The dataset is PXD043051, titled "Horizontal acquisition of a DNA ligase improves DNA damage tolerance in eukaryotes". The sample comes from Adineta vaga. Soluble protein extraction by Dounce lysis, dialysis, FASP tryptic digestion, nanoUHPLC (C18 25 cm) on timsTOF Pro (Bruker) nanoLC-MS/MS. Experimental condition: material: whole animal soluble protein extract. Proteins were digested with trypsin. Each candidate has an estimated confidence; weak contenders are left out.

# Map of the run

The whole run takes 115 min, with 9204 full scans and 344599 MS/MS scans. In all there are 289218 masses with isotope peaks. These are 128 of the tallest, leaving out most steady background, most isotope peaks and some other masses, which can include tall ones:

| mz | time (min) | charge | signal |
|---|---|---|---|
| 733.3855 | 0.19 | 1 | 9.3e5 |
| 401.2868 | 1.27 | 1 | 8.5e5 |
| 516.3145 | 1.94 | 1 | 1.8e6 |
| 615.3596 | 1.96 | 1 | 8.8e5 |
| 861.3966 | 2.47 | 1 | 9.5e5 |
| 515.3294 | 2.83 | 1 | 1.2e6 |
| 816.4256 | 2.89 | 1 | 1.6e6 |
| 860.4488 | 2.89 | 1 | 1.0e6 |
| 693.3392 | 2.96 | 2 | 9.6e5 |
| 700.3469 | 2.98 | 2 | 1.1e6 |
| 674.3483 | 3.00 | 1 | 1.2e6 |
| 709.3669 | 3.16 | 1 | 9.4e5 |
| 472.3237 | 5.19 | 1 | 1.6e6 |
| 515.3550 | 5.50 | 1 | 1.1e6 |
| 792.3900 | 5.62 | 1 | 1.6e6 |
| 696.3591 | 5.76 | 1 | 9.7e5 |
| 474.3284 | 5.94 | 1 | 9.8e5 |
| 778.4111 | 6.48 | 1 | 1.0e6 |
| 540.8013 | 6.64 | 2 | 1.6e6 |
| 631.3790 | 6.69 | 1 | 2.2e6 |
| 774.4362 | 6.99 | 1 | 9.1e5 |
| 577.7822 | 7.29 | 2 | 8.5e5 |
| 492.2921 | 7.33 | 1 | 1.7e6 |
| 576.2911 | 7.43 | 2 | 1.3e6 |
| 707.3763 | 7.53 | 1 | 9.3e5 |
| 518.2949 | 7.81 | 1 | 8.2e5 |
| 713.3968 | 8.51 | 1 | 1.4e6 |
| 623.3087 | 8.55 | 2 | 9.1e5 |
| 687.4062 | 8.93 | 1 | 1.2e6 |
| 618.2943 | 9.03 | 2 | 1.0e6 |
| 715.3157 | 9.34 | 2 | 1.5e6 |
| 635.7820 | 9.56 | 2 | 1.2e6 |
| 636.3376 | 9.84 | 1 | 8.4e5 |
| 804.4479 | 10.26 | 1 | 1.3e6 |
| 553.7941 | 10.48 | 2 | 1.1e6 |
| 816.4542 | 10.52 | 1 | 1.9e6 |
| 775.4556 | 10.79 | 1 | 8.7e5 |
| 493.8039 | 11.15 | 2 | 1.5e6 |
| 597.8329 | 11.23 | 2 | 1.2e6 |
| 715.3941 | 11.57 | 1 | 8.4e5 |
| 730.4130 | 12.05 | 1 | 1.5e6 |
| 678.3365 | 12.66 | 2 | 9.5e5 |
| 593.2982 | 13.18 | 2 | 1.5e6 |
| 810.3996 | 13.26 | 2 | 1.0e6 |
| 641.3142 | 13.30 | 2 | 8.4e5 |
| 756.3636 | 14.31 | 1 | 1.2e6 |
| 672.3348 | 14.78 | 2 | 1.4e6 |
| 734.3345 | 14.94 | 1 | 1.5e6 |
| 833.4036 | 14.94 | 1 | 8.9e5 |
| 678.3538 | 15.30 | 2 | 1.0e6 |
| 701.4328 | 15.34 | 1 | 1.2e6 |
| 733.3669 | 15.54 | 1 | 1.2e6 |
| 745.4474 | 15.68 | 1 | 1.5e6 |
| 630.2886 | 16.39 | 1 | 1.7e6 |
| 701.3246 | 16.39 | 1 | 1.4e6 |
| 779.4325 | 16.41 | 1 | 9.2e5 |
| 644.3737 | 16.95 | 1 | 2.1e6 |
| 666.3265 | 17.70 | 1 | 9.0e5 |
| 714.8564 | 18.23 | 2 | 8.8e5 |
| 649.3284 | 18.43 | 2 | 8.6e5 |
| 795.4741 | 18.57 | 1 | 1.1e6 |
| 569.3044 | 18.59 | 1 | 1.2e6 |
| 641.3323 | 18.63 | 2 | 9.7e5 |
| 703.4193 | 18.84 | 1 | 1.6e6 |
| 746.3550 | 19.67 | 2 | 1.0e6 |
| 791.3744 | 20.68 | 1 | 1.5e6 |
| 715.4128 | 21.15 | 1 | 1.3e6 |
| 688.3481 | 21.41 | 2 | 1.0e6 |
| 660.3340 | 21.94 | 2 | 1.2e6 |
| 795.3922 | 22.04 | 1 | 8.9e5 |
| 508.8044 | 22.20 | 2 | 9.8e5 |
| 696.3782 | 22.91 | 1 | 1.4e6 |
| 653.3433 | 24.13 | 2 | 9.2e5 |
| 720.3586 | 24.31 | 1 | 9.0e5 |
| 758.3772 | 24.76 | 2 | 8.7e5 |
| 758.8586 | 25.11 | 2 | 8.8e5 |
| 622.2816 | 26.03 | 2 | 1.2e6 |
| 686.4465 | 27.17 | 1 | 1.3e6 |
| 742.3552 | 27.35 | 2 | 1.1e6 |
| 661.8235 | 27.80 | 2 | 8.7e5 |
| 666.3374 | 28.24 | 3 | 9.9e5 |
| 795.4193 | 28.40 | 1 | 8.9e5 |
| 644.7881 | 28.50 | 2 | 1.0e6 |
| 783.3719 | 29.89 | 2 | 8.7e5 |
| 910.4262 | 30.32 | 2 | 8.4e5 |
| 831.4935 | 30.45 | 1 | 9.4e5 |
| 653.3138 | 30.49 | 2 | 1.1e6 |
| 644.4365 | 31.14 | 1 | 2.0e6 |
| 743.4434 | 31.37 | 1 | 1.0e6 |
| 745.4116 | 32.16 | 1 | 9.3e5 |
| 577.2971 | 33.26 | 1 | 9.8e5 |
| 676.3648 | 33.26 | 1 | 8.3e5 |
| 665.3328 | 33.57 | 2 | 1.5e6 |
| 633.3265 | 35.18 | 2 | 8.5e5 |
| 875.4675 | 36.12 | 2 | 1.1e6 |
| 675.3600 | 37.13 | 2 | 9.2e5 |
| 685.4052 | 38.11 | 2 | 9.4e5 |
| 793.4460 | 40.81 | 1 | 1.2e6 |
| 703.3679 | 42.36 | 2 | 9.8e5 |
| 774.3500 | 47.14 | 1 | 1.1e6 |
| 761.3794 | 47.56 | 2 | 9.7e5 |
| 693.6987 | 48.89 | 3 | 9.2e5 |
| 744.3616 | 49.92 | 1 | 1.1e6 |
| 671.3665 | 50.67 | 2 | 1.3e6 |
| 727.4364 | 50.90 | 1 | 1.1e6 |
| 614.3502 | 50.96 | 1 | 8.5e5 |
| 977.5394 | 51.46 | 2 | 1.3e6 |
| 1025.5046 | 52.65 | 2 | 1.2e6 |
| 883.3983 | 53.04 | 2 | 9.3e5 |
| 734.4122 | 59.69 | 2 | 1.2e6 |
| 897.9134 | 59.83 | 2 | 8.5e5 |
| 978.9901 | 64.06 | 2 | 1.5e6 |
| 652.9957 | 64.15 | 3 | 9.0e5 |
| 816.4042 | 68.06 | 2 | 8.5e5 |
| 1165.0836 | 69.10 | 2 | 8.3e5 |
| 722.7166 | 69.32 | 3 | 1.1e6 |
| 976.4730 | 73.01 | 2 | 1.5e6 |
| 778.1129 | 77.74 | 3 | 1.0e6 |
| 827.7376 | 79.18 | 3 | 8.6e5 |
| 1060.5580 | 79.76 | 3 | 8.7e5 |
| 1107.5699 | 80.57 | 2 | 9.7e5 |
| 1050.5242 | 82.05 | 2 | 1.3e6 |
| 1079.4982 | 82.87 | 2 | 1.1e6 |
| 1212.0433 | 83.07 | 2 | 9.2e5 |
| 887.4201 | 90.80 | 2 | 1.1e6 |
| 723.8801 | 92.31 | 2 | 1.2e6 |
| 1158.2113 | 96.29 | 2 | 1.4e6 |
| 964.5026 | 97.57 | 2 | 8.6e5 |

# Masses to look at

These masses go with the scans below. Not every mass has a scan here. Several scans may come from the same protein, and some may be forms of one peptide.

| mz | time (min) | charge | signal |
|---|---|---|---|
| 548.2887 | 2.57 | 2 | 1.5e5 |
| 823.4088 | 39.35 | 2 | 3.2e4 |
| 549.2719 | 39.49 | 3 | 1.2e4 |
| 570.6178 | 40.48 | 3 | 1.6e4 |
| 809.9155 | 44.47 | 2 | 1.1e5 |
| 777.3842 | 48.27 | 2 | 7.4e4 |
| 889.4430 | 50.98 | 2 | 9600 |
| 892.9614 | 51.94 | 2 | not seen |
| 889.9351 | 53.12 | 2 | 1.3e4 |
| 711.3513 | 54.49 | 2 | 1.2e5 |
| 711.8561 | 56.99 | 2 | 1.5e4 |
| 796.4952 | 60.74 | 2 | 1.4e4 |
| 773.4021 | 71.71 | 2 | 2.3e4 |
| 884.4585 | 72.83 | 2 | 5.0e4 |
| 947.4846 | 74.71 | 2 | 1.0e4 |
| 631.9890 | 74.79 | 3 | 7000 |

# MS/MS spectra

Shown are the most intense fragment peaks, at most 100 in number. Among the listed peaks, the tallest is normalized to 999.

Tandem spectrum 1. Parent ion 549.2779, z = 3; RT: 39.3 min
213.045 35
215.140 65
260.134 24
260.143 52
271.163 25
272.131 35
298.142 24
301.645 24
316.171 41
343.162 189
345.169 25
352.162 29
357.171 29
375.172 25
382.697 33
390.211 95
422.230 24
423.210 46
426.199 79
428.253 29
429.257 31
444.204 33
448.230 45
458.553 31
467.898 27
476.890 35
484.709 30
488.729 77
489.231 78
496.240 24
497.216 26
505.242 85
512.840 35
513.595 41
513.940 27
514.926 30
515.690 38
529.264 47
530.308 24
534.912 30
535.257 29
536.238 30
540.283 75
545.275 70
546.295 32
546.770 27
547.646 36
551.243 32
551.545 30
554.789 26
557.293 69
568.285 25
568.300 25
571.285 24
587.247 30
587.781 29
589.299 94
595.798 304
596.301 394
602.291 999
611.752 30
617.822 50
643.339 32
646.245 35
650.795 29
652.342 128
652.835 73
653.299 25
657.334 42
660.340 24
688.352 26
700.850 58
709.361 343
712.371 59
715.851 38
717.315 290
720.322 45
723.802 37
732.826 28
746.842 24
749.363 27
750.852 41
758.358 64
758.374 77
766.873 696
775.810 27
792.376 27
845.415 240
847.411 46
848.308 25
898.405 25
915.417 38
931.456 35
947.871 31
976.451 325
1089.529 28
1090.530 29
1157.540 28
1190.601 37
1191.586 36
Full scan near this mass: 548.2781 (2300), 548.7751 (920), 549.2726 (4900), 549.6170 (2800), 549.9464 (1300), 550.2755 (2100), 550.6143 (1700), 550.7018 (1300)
Interpretation: IDNITLMKDPDTNR
Estimated probability: 99%
Source protein: a variant or close relative of RRM domain-containing protein (XAT740_LOCUS26353, A0A815AA68, Adineta ricciae)
Identified fragments:
215.140  int. IT
260.143  int. MK
272.131  y2-NH3
301.645  y5^2
343.162  b3
375.172  int. MKD
390.211  y3
423.210  y7^2
488.729  y8^2
489.231  y8^2 iso1
505.242  y4
545.275  y9^2
557.293  b5
595.798  y10^2
596.301  y10^2 iso1
602.291  y5
643.339  y11-H2O^2
652.342  y11^2
700.850  y12-NH3^2
709.361  y12^2
717.315  y6
758.358  y13-NH3^2
766.873  y13^2
845.415  y7
976.451  y8
1089.529  y9
1090.530  y9 iso1
1190.601  y10

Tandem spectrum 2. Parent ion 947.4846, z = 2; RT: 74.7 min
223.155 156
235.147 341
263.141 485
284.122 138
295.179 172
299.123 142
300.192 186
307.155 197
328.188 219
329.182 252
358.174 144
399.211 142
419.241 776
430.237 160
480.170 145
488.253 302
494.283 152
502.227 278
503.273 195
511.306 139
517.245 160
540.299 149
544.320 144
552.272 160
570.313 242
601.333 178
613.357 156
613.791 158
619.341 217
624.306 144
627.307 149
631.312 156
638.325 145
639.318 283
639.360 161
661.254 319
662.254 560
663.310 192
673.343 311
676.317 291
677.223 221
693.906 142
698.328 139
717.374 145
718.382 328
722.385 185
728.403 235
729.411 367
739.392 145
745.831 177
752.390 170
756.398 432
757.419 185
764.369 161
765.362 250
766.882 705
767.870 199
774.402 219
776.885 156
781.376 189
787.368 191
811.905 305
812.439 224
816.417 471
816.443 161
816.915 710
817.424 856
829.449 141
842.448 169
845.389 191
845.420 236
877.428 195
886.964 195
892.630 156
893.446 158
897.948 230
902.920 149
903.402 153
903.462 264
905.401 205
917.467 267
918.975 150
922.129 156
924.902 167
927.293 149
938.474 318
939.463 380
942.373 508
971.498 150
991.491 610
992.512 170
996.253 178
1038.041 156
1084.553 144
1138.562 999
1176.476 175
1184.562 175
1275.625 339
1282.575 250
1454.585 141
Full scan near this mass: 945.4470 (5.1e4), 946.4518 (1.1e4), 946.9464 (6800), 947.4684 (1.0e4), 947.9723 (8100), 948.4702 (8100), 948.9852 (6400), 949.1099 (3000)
Interpretation: VYVGSLHFNITEDMLR
Estimated probability: 99%
Source protein: RRM domain-containing protein (XAT740_LOCUS26353, A0A815AA68, Adineta ricciae)
Identified fragments:
235.147  a2
263.141  b2
329.182  int. NIT
419.241  y3
488.253  b5-H2O
517.245  y4-NH3
601.333  b6-H2O
619.341  b6
663.310  y5
756.398  b7
764.369  y6
766.882  y13^2
816.417  y14^2
816.915  y14^2 iso1
877.428  y7
897.948  y15^2
903.462  b8
938.474  p-H2O^2
991.491  y8
1138.562  y9
1275.625  y10

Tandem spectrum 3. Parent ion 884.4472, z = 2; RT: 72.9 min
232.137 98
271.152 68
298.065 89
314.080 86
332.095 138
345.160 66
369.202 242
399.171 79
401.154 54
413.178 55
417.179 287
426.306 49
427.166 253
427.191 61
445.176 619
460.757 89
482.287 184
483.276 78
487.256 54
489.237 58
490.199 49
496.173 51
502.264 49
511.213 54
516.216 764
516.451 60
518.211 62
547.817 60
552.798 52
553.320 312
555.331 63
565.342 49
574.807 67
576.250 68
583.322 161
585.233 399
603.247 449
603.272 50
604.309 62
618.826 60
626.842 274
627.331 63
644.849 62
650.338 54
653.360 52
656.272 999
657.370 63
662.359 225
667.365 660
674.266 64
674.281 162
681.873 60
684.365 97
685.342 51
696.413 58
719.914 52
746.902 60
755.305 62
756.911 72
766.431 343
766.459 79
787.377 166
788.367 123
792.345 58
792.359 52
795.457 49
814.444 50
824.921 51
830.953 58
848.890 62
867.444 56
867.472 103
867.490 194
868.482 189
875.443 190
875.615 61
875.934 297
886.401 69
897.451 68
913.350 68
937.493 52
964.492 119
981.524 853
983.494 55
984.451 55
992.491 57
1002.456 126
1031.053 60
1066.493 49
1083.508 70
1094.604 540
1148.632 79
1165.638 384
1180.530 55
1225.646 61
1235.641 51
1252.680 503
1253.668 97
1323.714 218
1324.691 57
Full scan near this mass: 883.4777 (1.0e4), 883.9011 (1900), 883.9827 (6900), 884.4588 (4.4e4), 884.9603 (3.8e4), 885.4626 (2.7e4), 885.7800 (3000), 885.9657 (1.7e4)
Interpretation: C[+39.9949]STIASAINTVNALHGR
Estimated probability: 70%
Source protein: RRM domain-containing protein (XAT740_LOCUS26353, A0A815AA68, Adineta ricciae), if the peptide is right
Identified fragments:
232.137  y2
314.080  b3-H2O
332.095  b3
369.202  y3
417.179  a4
427.166  b4-H2O
445.176  b4
482.287  y4
516.216  b5
547.817  y10^2
553.320  y5
574.807  y11-NH3^2
583.322  y11^2
585.233  b6-H2O
603.247  b6
626.842  y12^2
650.338  y6-NH3
653.360  y13-H2O^2
656.272  b7-H2O
662.359  y13^2
667.365  y6
674.281  b7
766.431  y7
787.377  b8
867.472  y8
875.443  p-H2O^2
875.934  p-NH3^2
964.492  y9-NH3
981.524  y9
984.451  b10-H2O
1002.456  b10
1083.508  b11-H2O
1094.604  y10
1148.632  y11-NH3
1165.638  y11
1235.641  y12-NH3
1252.680  y12
1323.714  y13

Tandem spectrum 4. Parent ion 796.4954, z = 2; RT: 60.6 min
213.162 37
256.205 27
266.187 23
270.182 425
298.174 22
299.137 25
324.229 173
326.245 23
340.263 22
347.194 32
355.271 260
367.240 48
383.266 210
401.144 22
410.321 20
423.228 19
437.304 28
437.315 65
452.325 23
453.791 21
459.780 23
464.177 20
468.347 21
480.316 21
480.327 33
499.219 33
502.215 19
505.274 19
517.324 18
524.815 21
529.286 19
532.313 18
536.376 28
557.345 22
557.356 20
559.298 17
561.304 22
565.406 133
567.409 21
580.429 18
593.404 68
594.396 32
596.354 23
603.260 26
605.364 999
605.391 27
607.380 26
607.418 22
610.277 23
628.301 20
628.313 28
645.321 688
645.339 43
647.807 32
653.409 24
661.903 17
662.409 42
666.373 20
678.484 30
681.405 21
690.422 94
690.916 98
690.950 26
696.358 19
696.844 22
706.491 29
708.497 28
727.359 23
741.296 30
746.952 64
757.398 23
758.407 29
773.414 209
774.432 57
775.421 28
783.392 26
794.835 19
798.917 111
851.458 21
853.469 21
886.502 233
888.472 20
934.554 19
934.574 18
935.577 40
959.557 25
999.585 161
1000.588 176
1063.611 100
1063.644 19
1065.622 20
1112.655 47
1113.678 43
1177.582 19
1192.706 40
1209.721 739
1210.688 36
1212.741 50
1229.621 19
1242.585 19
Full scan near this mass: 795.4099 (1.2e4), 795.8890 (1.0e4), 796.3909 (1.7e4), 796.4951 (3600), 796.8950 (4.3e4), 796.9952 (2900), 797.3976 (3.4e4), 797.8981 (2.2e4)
Interpretation: VLGIPIIIKPSNAEK
Estimated probability: 99%
Source protein: RRM domain-containing protein (XAT740_LOCUS26353, A0A815AA68, Adineta ricciae)
Identified fragments:
213.162  b2
270.182  b3
299.137  int. PSN
324.229  int. IPI
340.263  int. III
347.194  y3
355.271  a4
383.266  b4
437.315  int. IPII
452.325  a5
480.316  b5
499.219  int. PSNAE
565.406  a6
593.404  b6
596.354  y11-H2O^2
605.364  y11^2
628.301  y6-NH3
645.321  y6
661.903  y12^2
681.405  y13-H2O^2
690.422  y13^2
706.491  b7
746.952  y14^2
773.414  y7
886.502  y8
999.585  y9
1000.588  y9 iso1
1112.655  y10
1192.706  y11-NH3
1209.721  y11

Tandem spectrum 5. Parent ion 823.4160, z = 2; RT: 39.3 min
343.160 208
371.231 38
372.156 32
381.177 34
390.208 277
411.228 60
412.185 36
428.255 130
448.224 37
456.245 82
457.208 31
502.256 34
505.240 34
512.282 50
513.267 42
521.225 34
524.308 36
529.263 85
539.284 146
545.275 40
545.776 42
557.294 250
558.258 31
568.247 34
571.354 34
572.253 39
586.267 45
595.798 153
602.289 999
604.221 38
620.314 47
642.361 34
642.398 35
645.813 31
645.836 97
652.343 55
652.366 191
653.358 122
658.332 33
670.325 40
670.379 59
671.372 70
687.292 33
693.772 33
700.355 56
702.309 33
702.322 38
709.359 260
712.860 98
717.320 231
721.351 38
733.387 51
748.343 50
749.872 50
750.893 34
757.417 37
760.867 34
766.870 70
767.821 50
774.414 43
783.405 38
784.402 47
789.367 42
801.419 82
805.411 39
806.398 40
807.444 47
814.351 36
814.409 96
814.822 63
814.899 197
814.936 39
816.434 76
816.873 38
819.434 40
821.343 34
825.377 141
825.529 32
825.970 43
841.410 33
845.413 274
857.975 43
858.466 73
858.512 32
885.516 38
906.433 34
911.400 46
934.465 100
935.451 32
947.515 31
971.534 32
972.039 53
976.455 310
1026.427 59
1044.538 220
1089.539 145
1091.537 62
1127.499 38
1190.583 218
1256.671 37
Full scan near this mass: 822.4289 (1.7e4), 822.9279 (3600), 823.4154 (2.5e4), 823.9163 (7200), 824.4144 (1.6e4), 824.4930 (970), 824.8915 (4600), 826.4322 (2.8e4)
Same neutral mass as scan 1, in a different charge state and at about the same time. The peaks in common include scan 1's y8, y9, y9^2, y10, y10^2, y11^2, y12^2 and y13^2.
Interpretation: IDNITLMKDPDTNR
Estimated probability: 99%
Source protein: a variant or close relative of RRM domain-containing protein (XAT740_LOCUS26353, A0A815AA68, Adineta ricciae)
Identified fragments:
343.160  b3
390.208  y3
456.245  b4
505.240  y4
539.284  b5-H2O
545.275  y9^2
545.776  y9^2 iso1
557.294  b5
595.798  y10^2
602.289  y5
652.343  y11^2
652.366  b6-H2O
653.358  b6-NH3
670.325  b12-H2O^2
670.379  b6
700.355  y12-H2O^2
709.359  y12^2
717.320  y6
766.870  y13^2
783.405  b7-H2O
784.402  b7-NH3
801.419  b7
814.409  p-H2O^2
814.899  p-NH3^2
845.413  y7
976.455  y8
1044.538  b9
1089.539  y9
1190.583  y10

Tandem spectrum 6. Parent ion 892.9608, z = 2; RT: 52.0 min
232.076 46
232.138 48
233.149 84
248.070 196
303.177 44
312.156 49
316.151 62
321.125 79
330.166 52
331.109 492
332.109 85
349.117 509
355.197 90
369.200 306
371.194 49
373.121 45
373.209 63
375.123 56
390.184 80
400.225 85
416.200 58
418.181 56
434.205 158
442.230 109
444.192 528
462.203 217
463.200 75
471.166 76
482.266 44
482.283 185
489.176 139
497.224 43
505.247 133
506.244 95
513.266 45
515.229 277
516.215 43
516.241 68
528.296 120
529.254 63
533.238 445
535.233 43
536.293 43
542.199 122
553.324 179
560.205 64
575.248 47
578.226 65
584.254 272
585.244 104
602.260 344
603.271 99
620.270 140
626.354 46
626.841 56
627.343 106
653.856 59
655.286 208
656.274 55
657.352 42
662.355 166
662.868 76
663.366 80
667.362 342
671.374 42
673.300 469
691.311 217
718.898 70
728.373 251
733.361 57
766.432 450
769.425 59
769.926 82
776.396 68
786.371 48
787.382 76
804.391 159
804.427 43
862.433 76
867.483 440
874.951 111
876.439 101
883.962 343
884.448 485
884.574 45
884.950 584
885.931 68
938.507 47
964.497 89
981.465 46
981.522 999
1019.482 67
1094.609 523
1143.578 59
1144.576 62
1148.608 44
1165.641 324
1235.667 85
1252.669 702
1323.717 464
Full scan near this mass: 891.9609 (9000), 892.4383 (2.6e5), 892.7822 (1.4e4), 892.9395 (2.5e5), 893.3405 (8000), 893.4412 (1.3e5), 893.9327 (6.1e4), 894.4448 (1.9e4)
Interpretation: C[+57.0215]STIASAINTVNALHGR
Estimated probability: 99%
Source protein: RRM domain-containing protein (XAT740_LOCUS26353, A0A815AA68, Adineta ricciae)
Identified fragments:
232.138  y2
248.070  b2
321.125  a3
331.109  b3-H2O
349.117  b3
369.200  y3
373.209  int. STIA
434.205  a4
444.192  b4-H2O
462.203  b4
482.283  y4
505.247  a5
515.229  b5-H2O
533.238  b5
536.293  y5-NH3
553.324  y5
602.260  b6-H2O
620.270  b6
626.841  y12^2
662.355  y13^2
667.362  y6
673.300  b7-H2O
691.311  b7
718.898  y14^2
766.432  y7
769.425  y15^2
769.926  y15^2 iso1
776.396  a8
804.391  b8
804.427  y16-NH3^2
867.483  y8
884.448  p-NH3^2
884.950  p-NH3^2 iso1
964.497  y9-NH3
981.522  y9
1019.482  b10
1094.609  y10
1148.608  y11-NH3
1165.641  y11
1252.669  y12
1323.717  y13

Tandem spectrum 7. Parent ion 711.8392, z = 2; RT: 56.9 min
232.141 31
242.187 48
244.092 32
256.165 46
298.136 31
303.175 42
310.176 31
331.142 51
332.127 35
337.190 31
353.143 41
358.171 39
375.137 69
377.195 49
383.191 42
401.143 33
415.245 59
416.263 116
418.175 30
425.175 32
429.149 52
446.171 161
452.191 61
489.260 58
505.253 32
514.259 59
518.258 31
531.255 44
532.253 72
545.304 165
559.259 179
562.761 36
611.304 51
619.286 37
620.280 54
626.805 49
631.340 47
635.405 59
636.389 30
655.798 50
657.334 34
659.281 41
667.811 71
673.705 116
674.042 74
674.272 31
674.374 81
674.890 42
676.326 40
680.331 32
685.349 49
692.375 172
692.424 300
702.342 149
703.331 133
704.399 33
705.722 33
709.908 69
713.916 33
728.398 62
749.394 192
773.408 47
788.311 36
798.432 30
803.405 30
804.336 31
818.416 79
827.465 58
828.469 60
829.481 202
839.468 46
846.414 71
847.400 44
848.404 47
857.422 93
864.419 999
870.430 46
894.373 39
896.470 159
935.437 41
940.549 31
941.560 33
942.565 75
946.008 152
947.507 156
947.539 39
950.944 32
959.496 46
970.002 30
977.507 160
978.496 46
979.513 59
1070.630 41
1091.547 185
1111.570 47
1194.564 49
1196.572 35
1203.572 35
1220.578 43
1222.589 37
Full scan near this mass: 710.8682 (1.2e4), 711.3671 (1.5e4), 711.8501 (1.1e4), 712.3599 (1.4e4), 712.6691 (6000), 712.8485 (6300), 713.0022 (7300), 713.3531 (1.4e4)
Interpretation: AMENLN[+0.9840]GFELAGR
Estimated probability: 99%
Source protein: RRM domain-containing protein (XAT740_LOCUS26353, A0A815AA68, Adineta ricciae)
Identified fragments:
232.141  y2
244.092  int. EN
303.175  y3
332.127  b3
375.137  int. MEN
416.263  y4
418.175  a4
429.149  b4-NH3
446.171  b4
489.260  y9^2
545.304  y5
559.259  b5
667.811  y12-NH3^2
674.272  b6
674.374  y6-H2O
676.326  y12^2
692.375  y6
703.331  p-NH3^2
749.394  y7
846.414  y8-H2O
847.400  y8-NH3
848.404  y8-NH3 iso1
864.419  y8
959.496  y9-H2O
977.507  y9
1091.547  y10
1203.572  y11-NH3
1220.578  y11

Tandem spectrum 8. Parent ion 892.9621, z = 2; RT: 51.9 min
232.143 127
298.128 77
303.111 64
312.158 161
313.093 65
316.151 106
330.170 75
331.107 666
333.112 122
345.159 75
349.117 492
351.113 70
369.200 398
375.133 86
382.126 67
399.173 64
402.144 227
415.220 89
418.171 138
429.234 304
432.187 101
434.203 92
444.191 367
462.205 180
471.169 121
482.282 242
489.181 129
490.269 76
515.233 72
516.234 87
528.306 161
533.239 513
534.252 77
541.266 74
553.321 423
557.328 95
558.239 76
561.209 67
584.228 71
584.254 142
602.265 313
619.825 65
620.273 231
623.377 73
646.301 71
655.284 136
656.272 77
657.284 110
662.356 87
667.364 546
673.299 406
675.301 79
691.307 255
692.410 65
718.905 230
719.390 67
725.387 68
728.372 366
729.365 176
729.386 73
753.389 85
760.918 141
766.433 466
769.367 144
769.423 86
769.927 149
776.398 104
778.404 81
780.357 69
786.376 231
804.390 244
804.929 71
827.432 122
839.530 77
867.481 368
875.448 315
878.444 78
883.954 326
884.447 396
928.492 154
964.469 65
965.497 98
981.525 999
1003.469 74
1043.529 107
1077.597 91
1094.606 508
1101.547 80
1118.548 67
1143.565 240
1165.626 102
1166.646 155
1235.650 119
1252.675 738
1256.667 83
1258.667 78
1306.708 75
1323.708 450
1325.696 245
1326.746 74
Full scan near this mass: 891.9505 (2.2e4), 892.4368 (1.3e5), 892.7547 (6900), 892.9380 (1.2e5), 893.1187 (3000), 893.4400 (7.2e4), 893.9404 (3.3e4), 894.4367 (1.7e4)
Same precursor as scan 6 and at about the same time. The peaks in common include that scan's y8, y9, y10, y12, y13, y13^2, y14^2 and y15^2.
Interpretation: C[+57.0215]STIASAINTVNALHGR
Estimated probability: 99%
Source protein: RRM domain-containing protein (XAT740_LOCUS26353, A0A815AA68, Adineta ricciae)
Identified fragments:
232.143  y2
331.107  b3-H2O
349.117  b3
369.200  y3
444.191  b4-H2O
462.205  b4
482.282  y4
515.233  b5-H2O
533.239  b5
553.321  y5
602.265  b6-H2O
620.273  b6
662.356  y13^2
667.364  y6
673.299  b7-H2O
691.307  b7
718.905  y14^2
760.918  y15-NH3^2
766.433  y7
769.423  y15^2
769.927  y15^2 iso1
776.398  a8
786.376  b8-H2O
804.390  b8
867.481  y8
883.954  p-H2O^2
884.447  p-NH3^2
981.525  y9
1094.606  y10
1118.548  b11
1235.650  y12-NH3
1252.675  y12
1323.708  y13
Probably mixed in: ISEVVITNTVPHEFAK, charge 2, m/z 892.49; its peaks: b4 429.234, b5 528.306, y6 728.372, y8 928.492, y11 1256.667

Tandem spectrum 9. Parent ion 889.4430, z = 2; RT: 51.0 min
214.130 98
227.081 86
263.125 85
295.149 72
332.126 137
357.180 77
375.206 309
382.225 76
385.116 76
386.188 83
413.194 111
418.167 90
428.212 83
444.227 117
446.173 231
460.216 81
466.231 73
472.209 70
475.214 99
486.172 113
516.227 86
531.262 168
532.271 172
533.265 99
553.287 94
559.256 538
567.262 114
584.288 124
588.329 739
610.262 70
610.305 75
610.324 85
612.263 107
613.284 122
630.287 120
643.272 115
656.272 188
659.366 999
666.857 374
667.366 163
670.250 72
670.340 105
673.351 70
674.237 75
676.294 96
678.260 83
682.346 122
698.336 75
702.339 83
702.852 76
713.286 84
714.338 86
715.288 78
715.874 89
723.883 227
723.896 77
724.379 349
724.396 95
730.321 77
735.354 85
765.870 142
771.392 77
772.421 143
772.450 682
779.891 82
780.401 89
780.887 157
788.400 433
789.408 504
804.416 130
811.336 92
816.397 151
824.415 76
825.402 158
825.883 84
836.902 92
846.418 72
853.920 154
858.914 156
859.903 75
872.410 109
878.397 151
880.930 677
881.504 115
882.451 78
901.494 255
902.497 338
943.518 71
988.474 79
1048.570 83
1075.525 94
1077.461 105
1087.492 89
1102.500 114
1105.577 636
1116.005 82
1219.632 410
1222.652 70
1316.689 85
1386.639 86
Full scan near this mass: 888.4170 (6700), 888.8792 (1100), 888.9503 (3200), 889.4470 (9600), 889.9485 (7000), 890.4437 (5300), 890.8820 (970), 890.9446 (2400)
Against scan 7, this peptide measures about 355.21 Da heavier. The peaks in common include that scan's b3, b4 and b5. Moved by the same mass, divided by the ion's charge: that scan's y8 to 1219.632 (y11 here), y9^2 to 666.857 (y12^2 here), y12^2 to 853.920 (y15^2 here).
Interpretation: AMENLNGFELAGRPMK
Estimated probability: 99%
Source protein: RRM domain-containing protein (XAT740_LOCUS26353, A0A815AA68, Adineta ricciae)
Identified fragments:
214.130  int. GR
332.126  b3
375.206  y3
446.173  b4
531.262  a5
553.287  y10^2
559.256  b5
588.329  y5
610.324  y11^2
656.272  b6-NH3
659.366  y6
666.857  y12^2
702.339  b13^2
713.286  b7-NH3
723.883  y13^2
724.379  y13^2 iso1
730.321  b7
772.450  y7
779.891  y14-NH3^2
788.400  y14^2
816.397  b15^2
853.920  y15^2
880.930  p-NH3^2
901.494  y8
1048.570  y9
1102.500  b10-NH3
1105.577  y10
1219.632  y11
1386.639  b13-NH3

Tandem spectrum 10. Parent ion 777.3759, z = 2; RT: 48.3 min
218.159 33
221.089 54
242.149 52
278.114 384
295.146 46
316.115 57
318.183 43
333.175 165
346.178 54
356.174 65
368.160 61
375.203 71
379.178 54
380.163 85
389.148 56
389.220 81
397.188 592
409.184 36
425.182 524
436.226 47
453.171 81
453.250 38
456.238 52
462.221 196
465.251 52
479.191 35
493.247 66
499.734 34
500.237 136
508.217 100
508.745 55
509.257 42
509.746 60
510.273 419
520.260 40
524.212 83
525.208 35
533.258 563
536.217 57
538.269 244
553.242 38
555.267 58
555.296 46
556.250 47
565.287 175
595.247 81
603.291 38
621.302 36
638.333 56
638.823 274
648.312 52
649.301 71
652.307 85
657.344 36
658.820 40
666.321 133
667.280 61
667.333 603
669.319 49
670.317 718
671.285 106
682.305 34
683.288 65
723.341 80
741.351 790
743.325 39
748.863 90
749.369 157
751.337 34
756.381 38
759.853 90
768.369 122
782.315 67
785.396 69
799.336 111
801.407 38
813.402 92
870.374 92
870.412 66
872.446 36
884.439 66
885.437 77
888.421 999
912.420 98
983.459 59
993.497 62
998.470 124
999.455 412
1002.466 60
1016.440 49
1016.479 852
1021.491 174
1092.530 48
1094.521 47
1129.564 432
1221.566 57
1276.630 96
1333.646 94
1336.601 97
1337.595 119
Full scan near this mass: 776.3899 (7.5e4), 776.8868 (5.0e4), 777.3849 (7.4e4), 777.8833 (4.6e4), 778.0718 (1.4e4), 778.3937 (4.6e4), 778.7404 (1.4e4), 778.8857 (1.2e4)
Interpretation: GYGFIQFAHAEDAK
Estimated probability: 99%
Source protein: RRM domain-containing protein (XAT740_LOCUS26353, A0A815AA68, Adineta ricciae)
Identified fragments:
221.089  b2
242.149  int. IQ
278.114  b3
316.115  int. AED
318.183  int. GFI
333.175  y3
356.174  int. FAH
368.160  int. YGF
389.220  int. FIQ
397.188  a4
409.184  int. AHAE
425.182  b4
453.171  int. HAED
462.221  y4
499.734  y9-H2O^2
500.237  y9-NH3^2
508.745  y9^2
510.273  a5
520.260  b5-H2O
533.258  y5
538.269  b5
565.287  y10^2
638.333  a6
638.823  y11^2
648.312  b6-H2O
649.301  b6-NH3
652.307  y6-H2O
658.820  y12-NH3^2
666.321  b6
667.333  y12^2
670.317  y6
723.341  y7-H2O
741.351  y7
748.863  y13^2
749.369  y13^2 iso1
768.369  p-H2O^2
785.396  a7
813.402  b7
870.412  y8-H2O
884.439  b8
888.421  y8
993.497  a9
998.470  y9-H2O
999.455  y9-NH3
1016.479  y9
1021.491  b9
1092.530  b10
1129.564  y10
1221.566  b11
1276.630  y11
1333.646  y12
1336.601  b12
1337.595  b12 iso1

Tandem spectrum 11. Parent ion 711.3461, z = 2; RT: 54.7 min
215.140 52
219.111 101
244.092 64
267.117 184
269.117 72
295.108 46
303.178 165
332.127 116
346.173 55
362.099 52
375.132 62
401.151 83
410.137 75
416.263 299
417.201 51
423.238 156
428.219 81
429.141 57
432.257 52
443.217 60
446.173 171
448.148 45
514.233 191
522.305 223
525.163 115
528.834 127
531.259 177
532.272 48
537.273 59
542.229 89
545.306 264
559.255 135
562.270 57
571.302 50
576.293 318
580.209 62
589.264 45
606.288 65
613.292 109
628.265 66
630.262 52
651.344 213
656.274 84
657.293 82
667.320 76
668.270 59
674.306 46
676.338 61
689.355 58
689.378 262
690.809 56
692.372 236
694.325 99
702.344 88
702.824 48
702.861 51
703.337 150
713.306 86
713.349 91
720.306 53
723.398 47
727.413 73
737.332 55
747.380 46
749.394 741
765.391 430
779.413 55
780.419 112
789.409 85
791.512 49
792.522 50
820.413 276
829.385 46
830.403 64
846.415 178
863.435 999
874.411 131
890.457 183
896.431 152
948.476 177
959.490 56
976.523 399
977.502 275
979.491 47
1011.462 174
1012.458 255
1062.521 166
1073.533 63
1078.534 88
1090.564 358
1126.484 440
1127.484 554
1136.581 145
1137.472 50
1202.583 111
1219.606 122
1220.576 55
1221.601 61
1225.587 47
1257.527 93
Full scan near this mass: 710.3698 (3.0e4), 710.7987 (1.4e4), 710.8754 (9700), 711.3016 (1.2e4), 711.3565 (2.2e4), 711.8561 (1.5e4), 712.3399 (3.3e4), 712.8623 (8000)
Relative to scan 7, this peptide measures about 0.99 Da lighter. The peaks in common include that scan's b3, b4, b5, y3, y4, y5, y6 and y7. Shifted by that mass: that scan's y8 to 863.435, y9 to 976.523, y10 to 1090.564, y11 to 1219.606.
Interpretation: AMENLNGFELAGR
Estimated probability: 99%
Source protein: RRM domain-containing protein (XAT740_LOCUS26353, A0A815AA68, Adineta ricciae)
Identified fragments:
303.178  y3
332.127  b3
375.132  int. MEN
416.263  y4
429.141  b4-NH3
446.173  b4
531.259  a5
537.273  y10-NH3^2
542.229  b5-NH3
545.306  y5
559.255  b5
656.274  b6-NH3
667.320  y12-NH3^2
692.372  y6
702.344  p-H2O^2
749.394  y7
846.415  y8-NH3
863.435  y8
959.490  y9-NH3
976.523  y9
1073.533  y10-NH3
1090.564  y10
1202.583  y11-NH3
1219.606  y11
Probably mixed in: YMDDMNEVFTR, charge 2, m/z 710.80; its peaks: b3 410.137, y3 423.238, y4 522.305, b4 525.163, y5 651.344, y6 765.391, y7 896.431, y8 1011.462, y9 1126.484, y10 1257.527

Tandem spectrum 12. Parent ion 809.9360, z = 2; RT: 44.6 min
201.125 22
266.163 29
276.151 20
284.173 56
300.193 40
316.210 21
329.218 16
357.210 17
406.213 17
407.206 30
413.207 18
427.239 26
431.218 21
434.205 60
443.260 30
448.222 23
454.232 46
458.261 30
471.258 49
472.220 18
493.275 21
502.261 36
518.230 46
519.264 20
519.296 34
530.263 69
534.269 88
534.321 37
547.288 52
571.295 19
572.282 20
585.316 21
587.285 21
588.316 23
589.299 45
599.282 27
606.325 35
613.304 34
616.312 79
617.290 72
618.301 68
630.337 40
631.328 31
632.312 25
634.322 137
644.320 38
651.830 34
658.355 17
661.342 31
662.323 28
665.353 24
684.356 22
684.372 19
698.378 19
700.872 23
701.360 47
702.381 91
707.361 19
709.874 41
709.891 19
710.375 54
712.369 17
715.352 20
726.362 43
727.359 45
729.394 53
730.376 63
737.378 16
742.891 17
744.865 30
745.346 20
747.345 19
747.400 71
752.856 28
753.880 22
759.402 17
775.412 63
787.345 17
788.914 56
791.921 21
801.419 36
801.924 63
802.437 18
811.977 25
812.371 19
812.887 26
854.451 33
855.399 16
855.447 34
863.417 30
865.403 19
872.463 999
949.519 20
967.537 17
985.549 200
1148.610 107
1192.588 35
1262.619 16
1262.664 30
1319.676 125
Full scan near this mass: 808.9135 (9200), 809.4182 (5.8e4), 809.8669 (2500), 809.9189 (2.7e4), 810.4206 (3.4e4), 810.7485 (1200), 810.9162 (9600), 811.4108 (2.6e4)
Interpretation: TVVGNYIPIQSYHK
Estimated probability: 99%
Source protein: a variant or close relative of RRM domain-containing protein (XAT740_LOCUS26353, A0A815AA68, Adineta ricciae)
Identified fragments:
201.125  b2
266.163  y2-H2O
284.173  y2
300.193  b3
329.218  a4
357.210  b4
434.205  int. VGNY
443.260  a5
448.222  int. GNYI
454.232  b5-NH3
471.258  b5
493.275  y8^2
534.269  y4
589.299  int. PIQSY
606.325  a6
616.312  b6-H2O
617.290  b6-NH3
634.322  b6
644.320  y5-H2O
651.830  y11-NH3^2
662.323  y5
700.872  y12-H2O^2
701.360  y12-NH3^2
709.874  y12^2
710.375  y12^2 iso1
726.362  int. PIQSYH
729.394  b7-H2O
730.376  b7-NH3
747.400  b7
759.402  y13^2
775.412  y6
801.419  p-NH3^2
801.924  p-NH3^2 iso1
854.451  y7-H2O
855.447  y7-NH3
872.463  y7
967.537  y8-H2O
985.549  y8
1148.610  y9
1262.664  y10
1319.676  y11

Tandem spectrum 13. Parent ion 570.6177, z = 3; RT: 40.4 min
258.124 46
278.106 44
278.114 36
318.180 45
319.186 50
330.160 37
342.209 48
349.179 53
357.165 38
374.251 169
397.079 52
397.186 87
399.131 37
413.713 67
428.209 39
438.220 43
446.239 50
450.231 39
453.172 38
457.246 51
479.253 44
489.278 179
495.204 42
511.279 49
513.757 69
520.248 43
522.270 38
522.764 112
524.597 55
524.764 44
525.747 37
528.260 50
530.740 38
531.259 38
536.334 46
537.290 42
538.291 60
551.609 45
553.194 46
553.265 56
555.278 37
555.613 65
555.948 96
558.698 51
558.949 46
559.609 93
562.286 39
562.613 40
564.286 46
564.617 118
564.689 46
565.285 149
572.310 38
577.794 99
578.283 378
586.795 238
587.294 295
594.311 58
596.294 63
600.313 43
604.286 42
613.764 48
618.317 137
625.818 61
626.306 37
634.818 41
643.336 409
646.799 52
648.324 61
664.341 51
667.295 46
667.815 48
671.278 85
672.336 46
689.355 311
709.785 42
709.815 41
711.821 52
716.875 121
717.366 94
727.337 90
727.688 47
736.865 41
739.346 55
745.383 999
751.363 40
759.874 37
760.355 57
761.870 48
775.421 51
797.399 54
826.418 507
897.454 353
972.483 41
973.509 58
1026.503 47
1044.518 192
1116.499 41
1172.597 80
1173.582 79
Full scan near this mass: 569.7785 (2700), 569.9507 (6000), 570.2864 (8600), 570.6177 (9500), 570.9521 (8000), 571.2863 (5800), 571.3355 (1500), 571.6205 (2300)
Against scan 10, this peptide measures about 156.09 Da heavier. Shared peaks include scan 10's b3. Shifted by that mass: scan 10's y3 to 489.278 (y4 here), y4 to 618.317 (y5 here), y5 to 689.355 (y6 here), y6 to 826.418 (y7 here), y7 to 897.454 (y8 here).
Interpretation: GYGFIQFAHAEDAKR
Estimated probability: 99%
Source protein: RRM domain-containing protein (XAT740_LOCUS26353, A0A815AA68, Adineta ricciae)
Identified fragments:
278.114  b3
318.180  int. GFI
374.251  y3
413.713  y7^2
446.239  int. GFIQ
453.172  int. HAED
489.278  y4
513.757  y9-H2O^2
522.764  y9^2
551.609  y14^3
564.617  p-H2O^3
577.794  y10-H2O^2
578.283  y10-NH3^2
586.795  y10^2
587.294  y10^2 iso1
600.313  y5-H2O
618.317  y5
634.818  y11-NH3^2
643.336  y11^2
672.336  y6-NH3
689.355  y6
716.875  y12^2
736.865  y13-NH3^2
745.383  y13^2
826.418  y7
897.454  y8
1026.503  y9-H2O
1044.518  y9

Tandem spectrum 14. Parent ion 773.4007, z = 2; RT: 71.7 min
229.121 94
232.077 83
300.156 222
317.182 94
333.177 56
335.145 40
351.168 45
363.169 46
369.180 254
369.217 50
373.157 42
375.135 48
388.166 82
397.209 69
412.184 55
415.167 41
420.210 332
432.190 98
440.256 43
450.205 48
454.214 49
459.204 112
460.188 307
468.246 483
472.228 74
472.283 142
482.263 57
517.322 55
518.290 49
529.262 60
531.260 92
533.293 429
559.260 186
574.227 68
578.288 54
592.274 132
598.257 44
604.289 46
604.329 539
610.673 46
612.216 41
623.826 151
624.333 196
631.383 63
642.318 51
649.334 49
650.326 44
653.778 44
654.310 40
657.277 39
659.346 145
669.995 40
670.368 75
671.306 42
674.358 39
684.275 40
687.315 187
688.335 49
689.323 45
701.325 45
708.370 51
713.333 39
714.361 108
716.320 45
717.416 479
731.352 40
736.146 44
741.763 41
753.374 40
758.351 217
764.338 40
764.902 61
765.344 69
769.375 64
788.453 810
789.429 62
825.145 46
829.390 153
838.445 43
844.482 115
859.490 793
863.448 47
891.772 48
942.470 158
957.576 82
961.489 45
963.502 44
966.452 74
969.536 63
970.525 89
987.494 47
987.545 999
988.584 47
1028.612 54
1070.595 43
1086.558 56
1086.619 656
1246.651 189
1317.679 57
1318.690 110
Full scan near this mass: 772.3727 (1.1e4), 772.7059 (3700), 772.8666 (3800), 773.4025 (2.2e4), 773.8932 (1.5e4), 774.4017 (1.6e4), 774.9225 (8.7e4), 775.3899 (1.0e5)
Interpretation: DLAC[+57.0215]VQAALALSGEK
Estimated probability: 99%
Source protein: RRM domain-containing protein (XAT740_LOCUS26353, A0A815AA68, Adineta ricciae)
Identified fragments:
229.121  b2
232.077  int. AC[+57.0215]
300.156  b3
333.177  y3
388.166  int. C[+57.0215]VQ
420.210  y4
432.190  a4
459.204  int. AC[+57.0215]VQ
460.188  b4
531.260  a5
533.293  y5
559.260  b5
604.329  y6
623.826  y12^2
624.333  y12^2 iso1
659.346  y13^2
687.315  b6
717.416  y7
758.351  b7
788.453  y8
829.390  b8
859.490  y9
942.470  b9
969.536  y10-H2O
970.525  y10-NH3
987.545  y10
1086.619  y11
1246.651  y12
1317.679  y13

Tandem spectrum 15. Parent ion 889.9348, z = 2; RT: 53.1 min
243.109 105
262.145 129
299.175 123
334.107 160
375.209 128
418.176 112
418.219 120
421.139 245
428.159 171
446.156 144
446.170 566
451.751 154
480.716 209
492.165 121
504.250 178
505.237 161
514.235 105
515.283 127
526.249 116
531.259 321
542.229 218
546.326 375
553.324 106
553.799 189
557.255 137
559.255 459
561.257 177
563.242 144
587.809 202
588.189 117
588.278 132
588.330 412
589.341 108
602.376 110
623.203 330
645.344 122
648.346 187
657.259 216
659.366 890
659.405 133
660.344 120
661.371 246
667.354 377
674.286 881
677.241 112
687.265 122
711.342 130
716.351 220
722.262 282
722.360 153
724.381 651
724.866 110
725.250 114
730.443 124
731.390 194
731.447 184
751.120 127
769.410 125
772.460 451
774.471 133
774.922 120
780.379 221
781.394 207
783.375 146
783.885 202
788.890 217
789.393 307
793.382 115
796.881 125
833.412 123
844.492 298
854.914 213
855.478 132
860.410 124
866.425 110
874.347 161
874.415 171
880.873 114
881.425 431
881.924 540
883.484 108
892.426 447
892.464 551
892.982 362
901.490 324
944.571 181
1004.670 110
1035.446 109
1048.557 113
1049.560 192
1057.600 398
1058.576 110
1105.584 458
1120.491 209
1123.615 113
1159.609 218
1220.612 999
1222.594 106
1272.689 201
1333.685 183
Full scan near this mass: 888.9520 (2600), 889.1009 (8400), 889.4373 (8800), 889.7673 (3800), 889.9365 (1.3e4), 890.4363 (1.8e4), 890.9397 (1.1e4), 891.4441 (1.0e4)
Against scan 9, the neutral mass is about 0.98 Da heavier. The peaks in common include that scan's b5, y3, y5, y6, y7, y8, y9 and y10. Shifted by that mass, divided by the ion's charge: scan 9's y11 to 1220.612, y12^2 to 667.354, y13^2 to 724.381, y14^2 to 788.890.
Interpretation: AMENLN[+0.9840]GFELAGRPMK
Estimated probability: 99%
Source protein: RRM domain-containing protein (XAT740_LOCUS26353, A0A815AA68, Adineta ricciae)
Identified fragments:
375.209  y3
418.176  a4
428.159  b4-H2O
446.170  b4
531.259  a5
542.229  b5-NH3
559.255  b5
588.330  y5
657.259  b6-NH3
659.366  y6
667.354  y12^2
674.286  b6
724.381  y13^2
772.460  y7
780.379  y14-NH3^2
788.890  y14^2
789.393  y14^2 iso1
881.425  p-NH3^2
881.924  p-NH3^2 iso1
883.484  y8-H2O
901.490  y8
1048.557  y9
1105.584  y10
1120.491  b10
1220.612  y11
1333.685  y12

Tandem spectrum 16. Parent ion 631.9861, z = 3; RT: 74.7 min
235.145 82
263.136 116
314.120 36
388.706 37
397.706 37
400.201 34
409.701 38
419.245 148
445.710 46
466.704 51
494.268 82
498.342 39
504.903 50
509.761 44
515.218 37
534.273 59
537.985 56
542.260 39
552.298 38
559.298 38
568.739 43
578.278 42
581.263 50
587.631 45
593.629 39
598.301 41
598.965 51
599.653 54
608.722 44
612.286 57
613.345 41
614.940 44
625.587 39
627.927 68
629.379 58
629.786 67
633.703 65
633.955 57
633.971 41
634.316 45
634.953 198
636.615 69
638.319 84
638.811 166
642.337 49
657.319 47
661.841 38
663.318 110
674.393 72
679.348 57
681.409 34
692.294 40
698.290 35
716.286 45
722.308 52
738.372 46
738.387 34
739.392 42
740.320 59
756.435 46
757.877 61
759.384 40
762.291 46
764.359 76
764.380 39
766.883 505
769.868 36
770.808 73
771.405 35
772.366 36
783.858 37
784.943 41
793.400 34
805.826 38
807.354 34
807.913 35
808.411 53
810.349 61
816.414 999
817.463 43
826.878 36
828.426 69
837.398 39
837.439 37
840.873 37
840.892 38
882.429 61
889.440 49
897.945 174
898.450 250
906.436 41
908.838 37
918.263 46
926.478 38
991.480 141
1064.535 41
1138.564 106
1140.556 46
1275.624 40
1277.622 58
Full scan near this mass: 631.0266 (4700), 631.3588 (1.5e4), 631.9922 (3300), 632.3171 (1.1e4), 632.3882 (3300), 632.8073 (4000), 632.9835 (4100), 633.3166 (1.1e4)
The same neutral mass as scan 2, in a different charge state and at about the same time. Shared peaks include scan 2's y5, y6, y8, y9, y10, y13^2, y14^2 and y15^2.
Interpretation: VYVGSLHFNITEDMLR
Estimated probability: 99%
Source protein: RRM domain-containing protein (XAT740_LOCUS26353, A0A815AA68, Adineta ricciae)
Identified fragments:
235.145  a2
263.136  b2
419.245  y3
534.273  y4
598.965  y15^3
629.786  y10-NH3^2
638.319  y10^2
663.318  y5
738.372  b13^2
738.387  b7-H2O
757.877  y13-H2O^2
764.359  y6
766.883  y13^2
807.913  y14-NH3^2
808.411  y14-NH3^2 iso1
816.414  y14^2
889.440  y15-NH3^2
897.945  y15^2
898.450  y15^2 iso1
991.480  y8
1138.564  y9
1275.624  y10

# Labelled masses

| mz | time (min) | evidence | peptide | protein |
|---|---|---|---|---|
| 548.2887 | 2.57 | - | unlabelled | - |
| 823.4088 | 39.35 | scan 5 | IDNITLMKDPDTNR | a variant or close relative of RRM domain-containing protein (A0A815AA68) |
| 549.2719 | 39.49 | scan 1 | IDNITLMKDPDTNR | a variant or close relative of RRM domain-containing protein (A0A815AA68) |
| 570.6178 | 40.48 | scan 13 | GYGFIQFAHAEDAKR | RRM domain-containing protein (A0A815AA68) |
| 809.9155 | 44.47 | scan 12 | TVVGNYIPIQSYHK | a variant or close relative of RRM domain-containing protein (A0A815AA68) |
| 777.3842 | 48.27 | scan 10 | GYGFIQFAHAEDAK | RRM domain-containing protein (A0A815AA68) |
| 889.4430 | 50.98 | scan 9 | AMENLNGFELAGRPMK | RRM domain-containing protein (A0A815AA68) |
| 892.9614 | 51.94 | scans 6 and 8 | C[+57.0215]STIASAINTVNALHGR | RRM domain-containing protein (A0A815AA68) |
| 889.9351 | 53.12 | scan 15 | AMENLN[+0.9840]GFELAGRPMK | RRM domain-containing protein (A0A815AA68) |
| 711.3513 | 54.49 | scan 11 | AMENLNGFELAGR | RRM domain-containing protein (A0A815AA68) |
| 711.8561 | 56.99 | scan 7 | AMENLN[+0.9840]GFELAGR | RRM domain-containing protein (A0A815AA68) |
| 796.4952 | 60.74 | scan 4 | VLGIPIIIKPSNAEK | RRM domain-containing protein (A0A815AA68) |
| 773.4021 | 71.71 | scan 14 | DLAC[+57.0215]VQAALALSGEK | RRM domain-containing protein (A0A815AA68) |
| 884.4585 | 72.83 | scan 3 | C[+39.9949]STIASAINTVNALHGR (uncertain) | RRM domain-containing protein (A0A815AA68), if the peptide is right |
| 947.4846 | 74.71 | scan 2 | VYVGSLHFNITEDMLR | RRM domain-containing protein (A0A815AA68) |
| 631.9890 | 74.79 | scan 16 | VYVGSLHFNITEDMLR | RRM domain-containing protein (A0A815AA68) |

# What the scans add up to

- Scans 1, 2, 4, 5, 6, 7, 8, 9, 10, 11, 12, 13, 14, 15 and 16: 10 peptides of RRM domain-containing protein (XAT740_LOCUS26353, A0A815AA68, Adineta ricciae) or of its close relatives. Scan 3 may belong here too.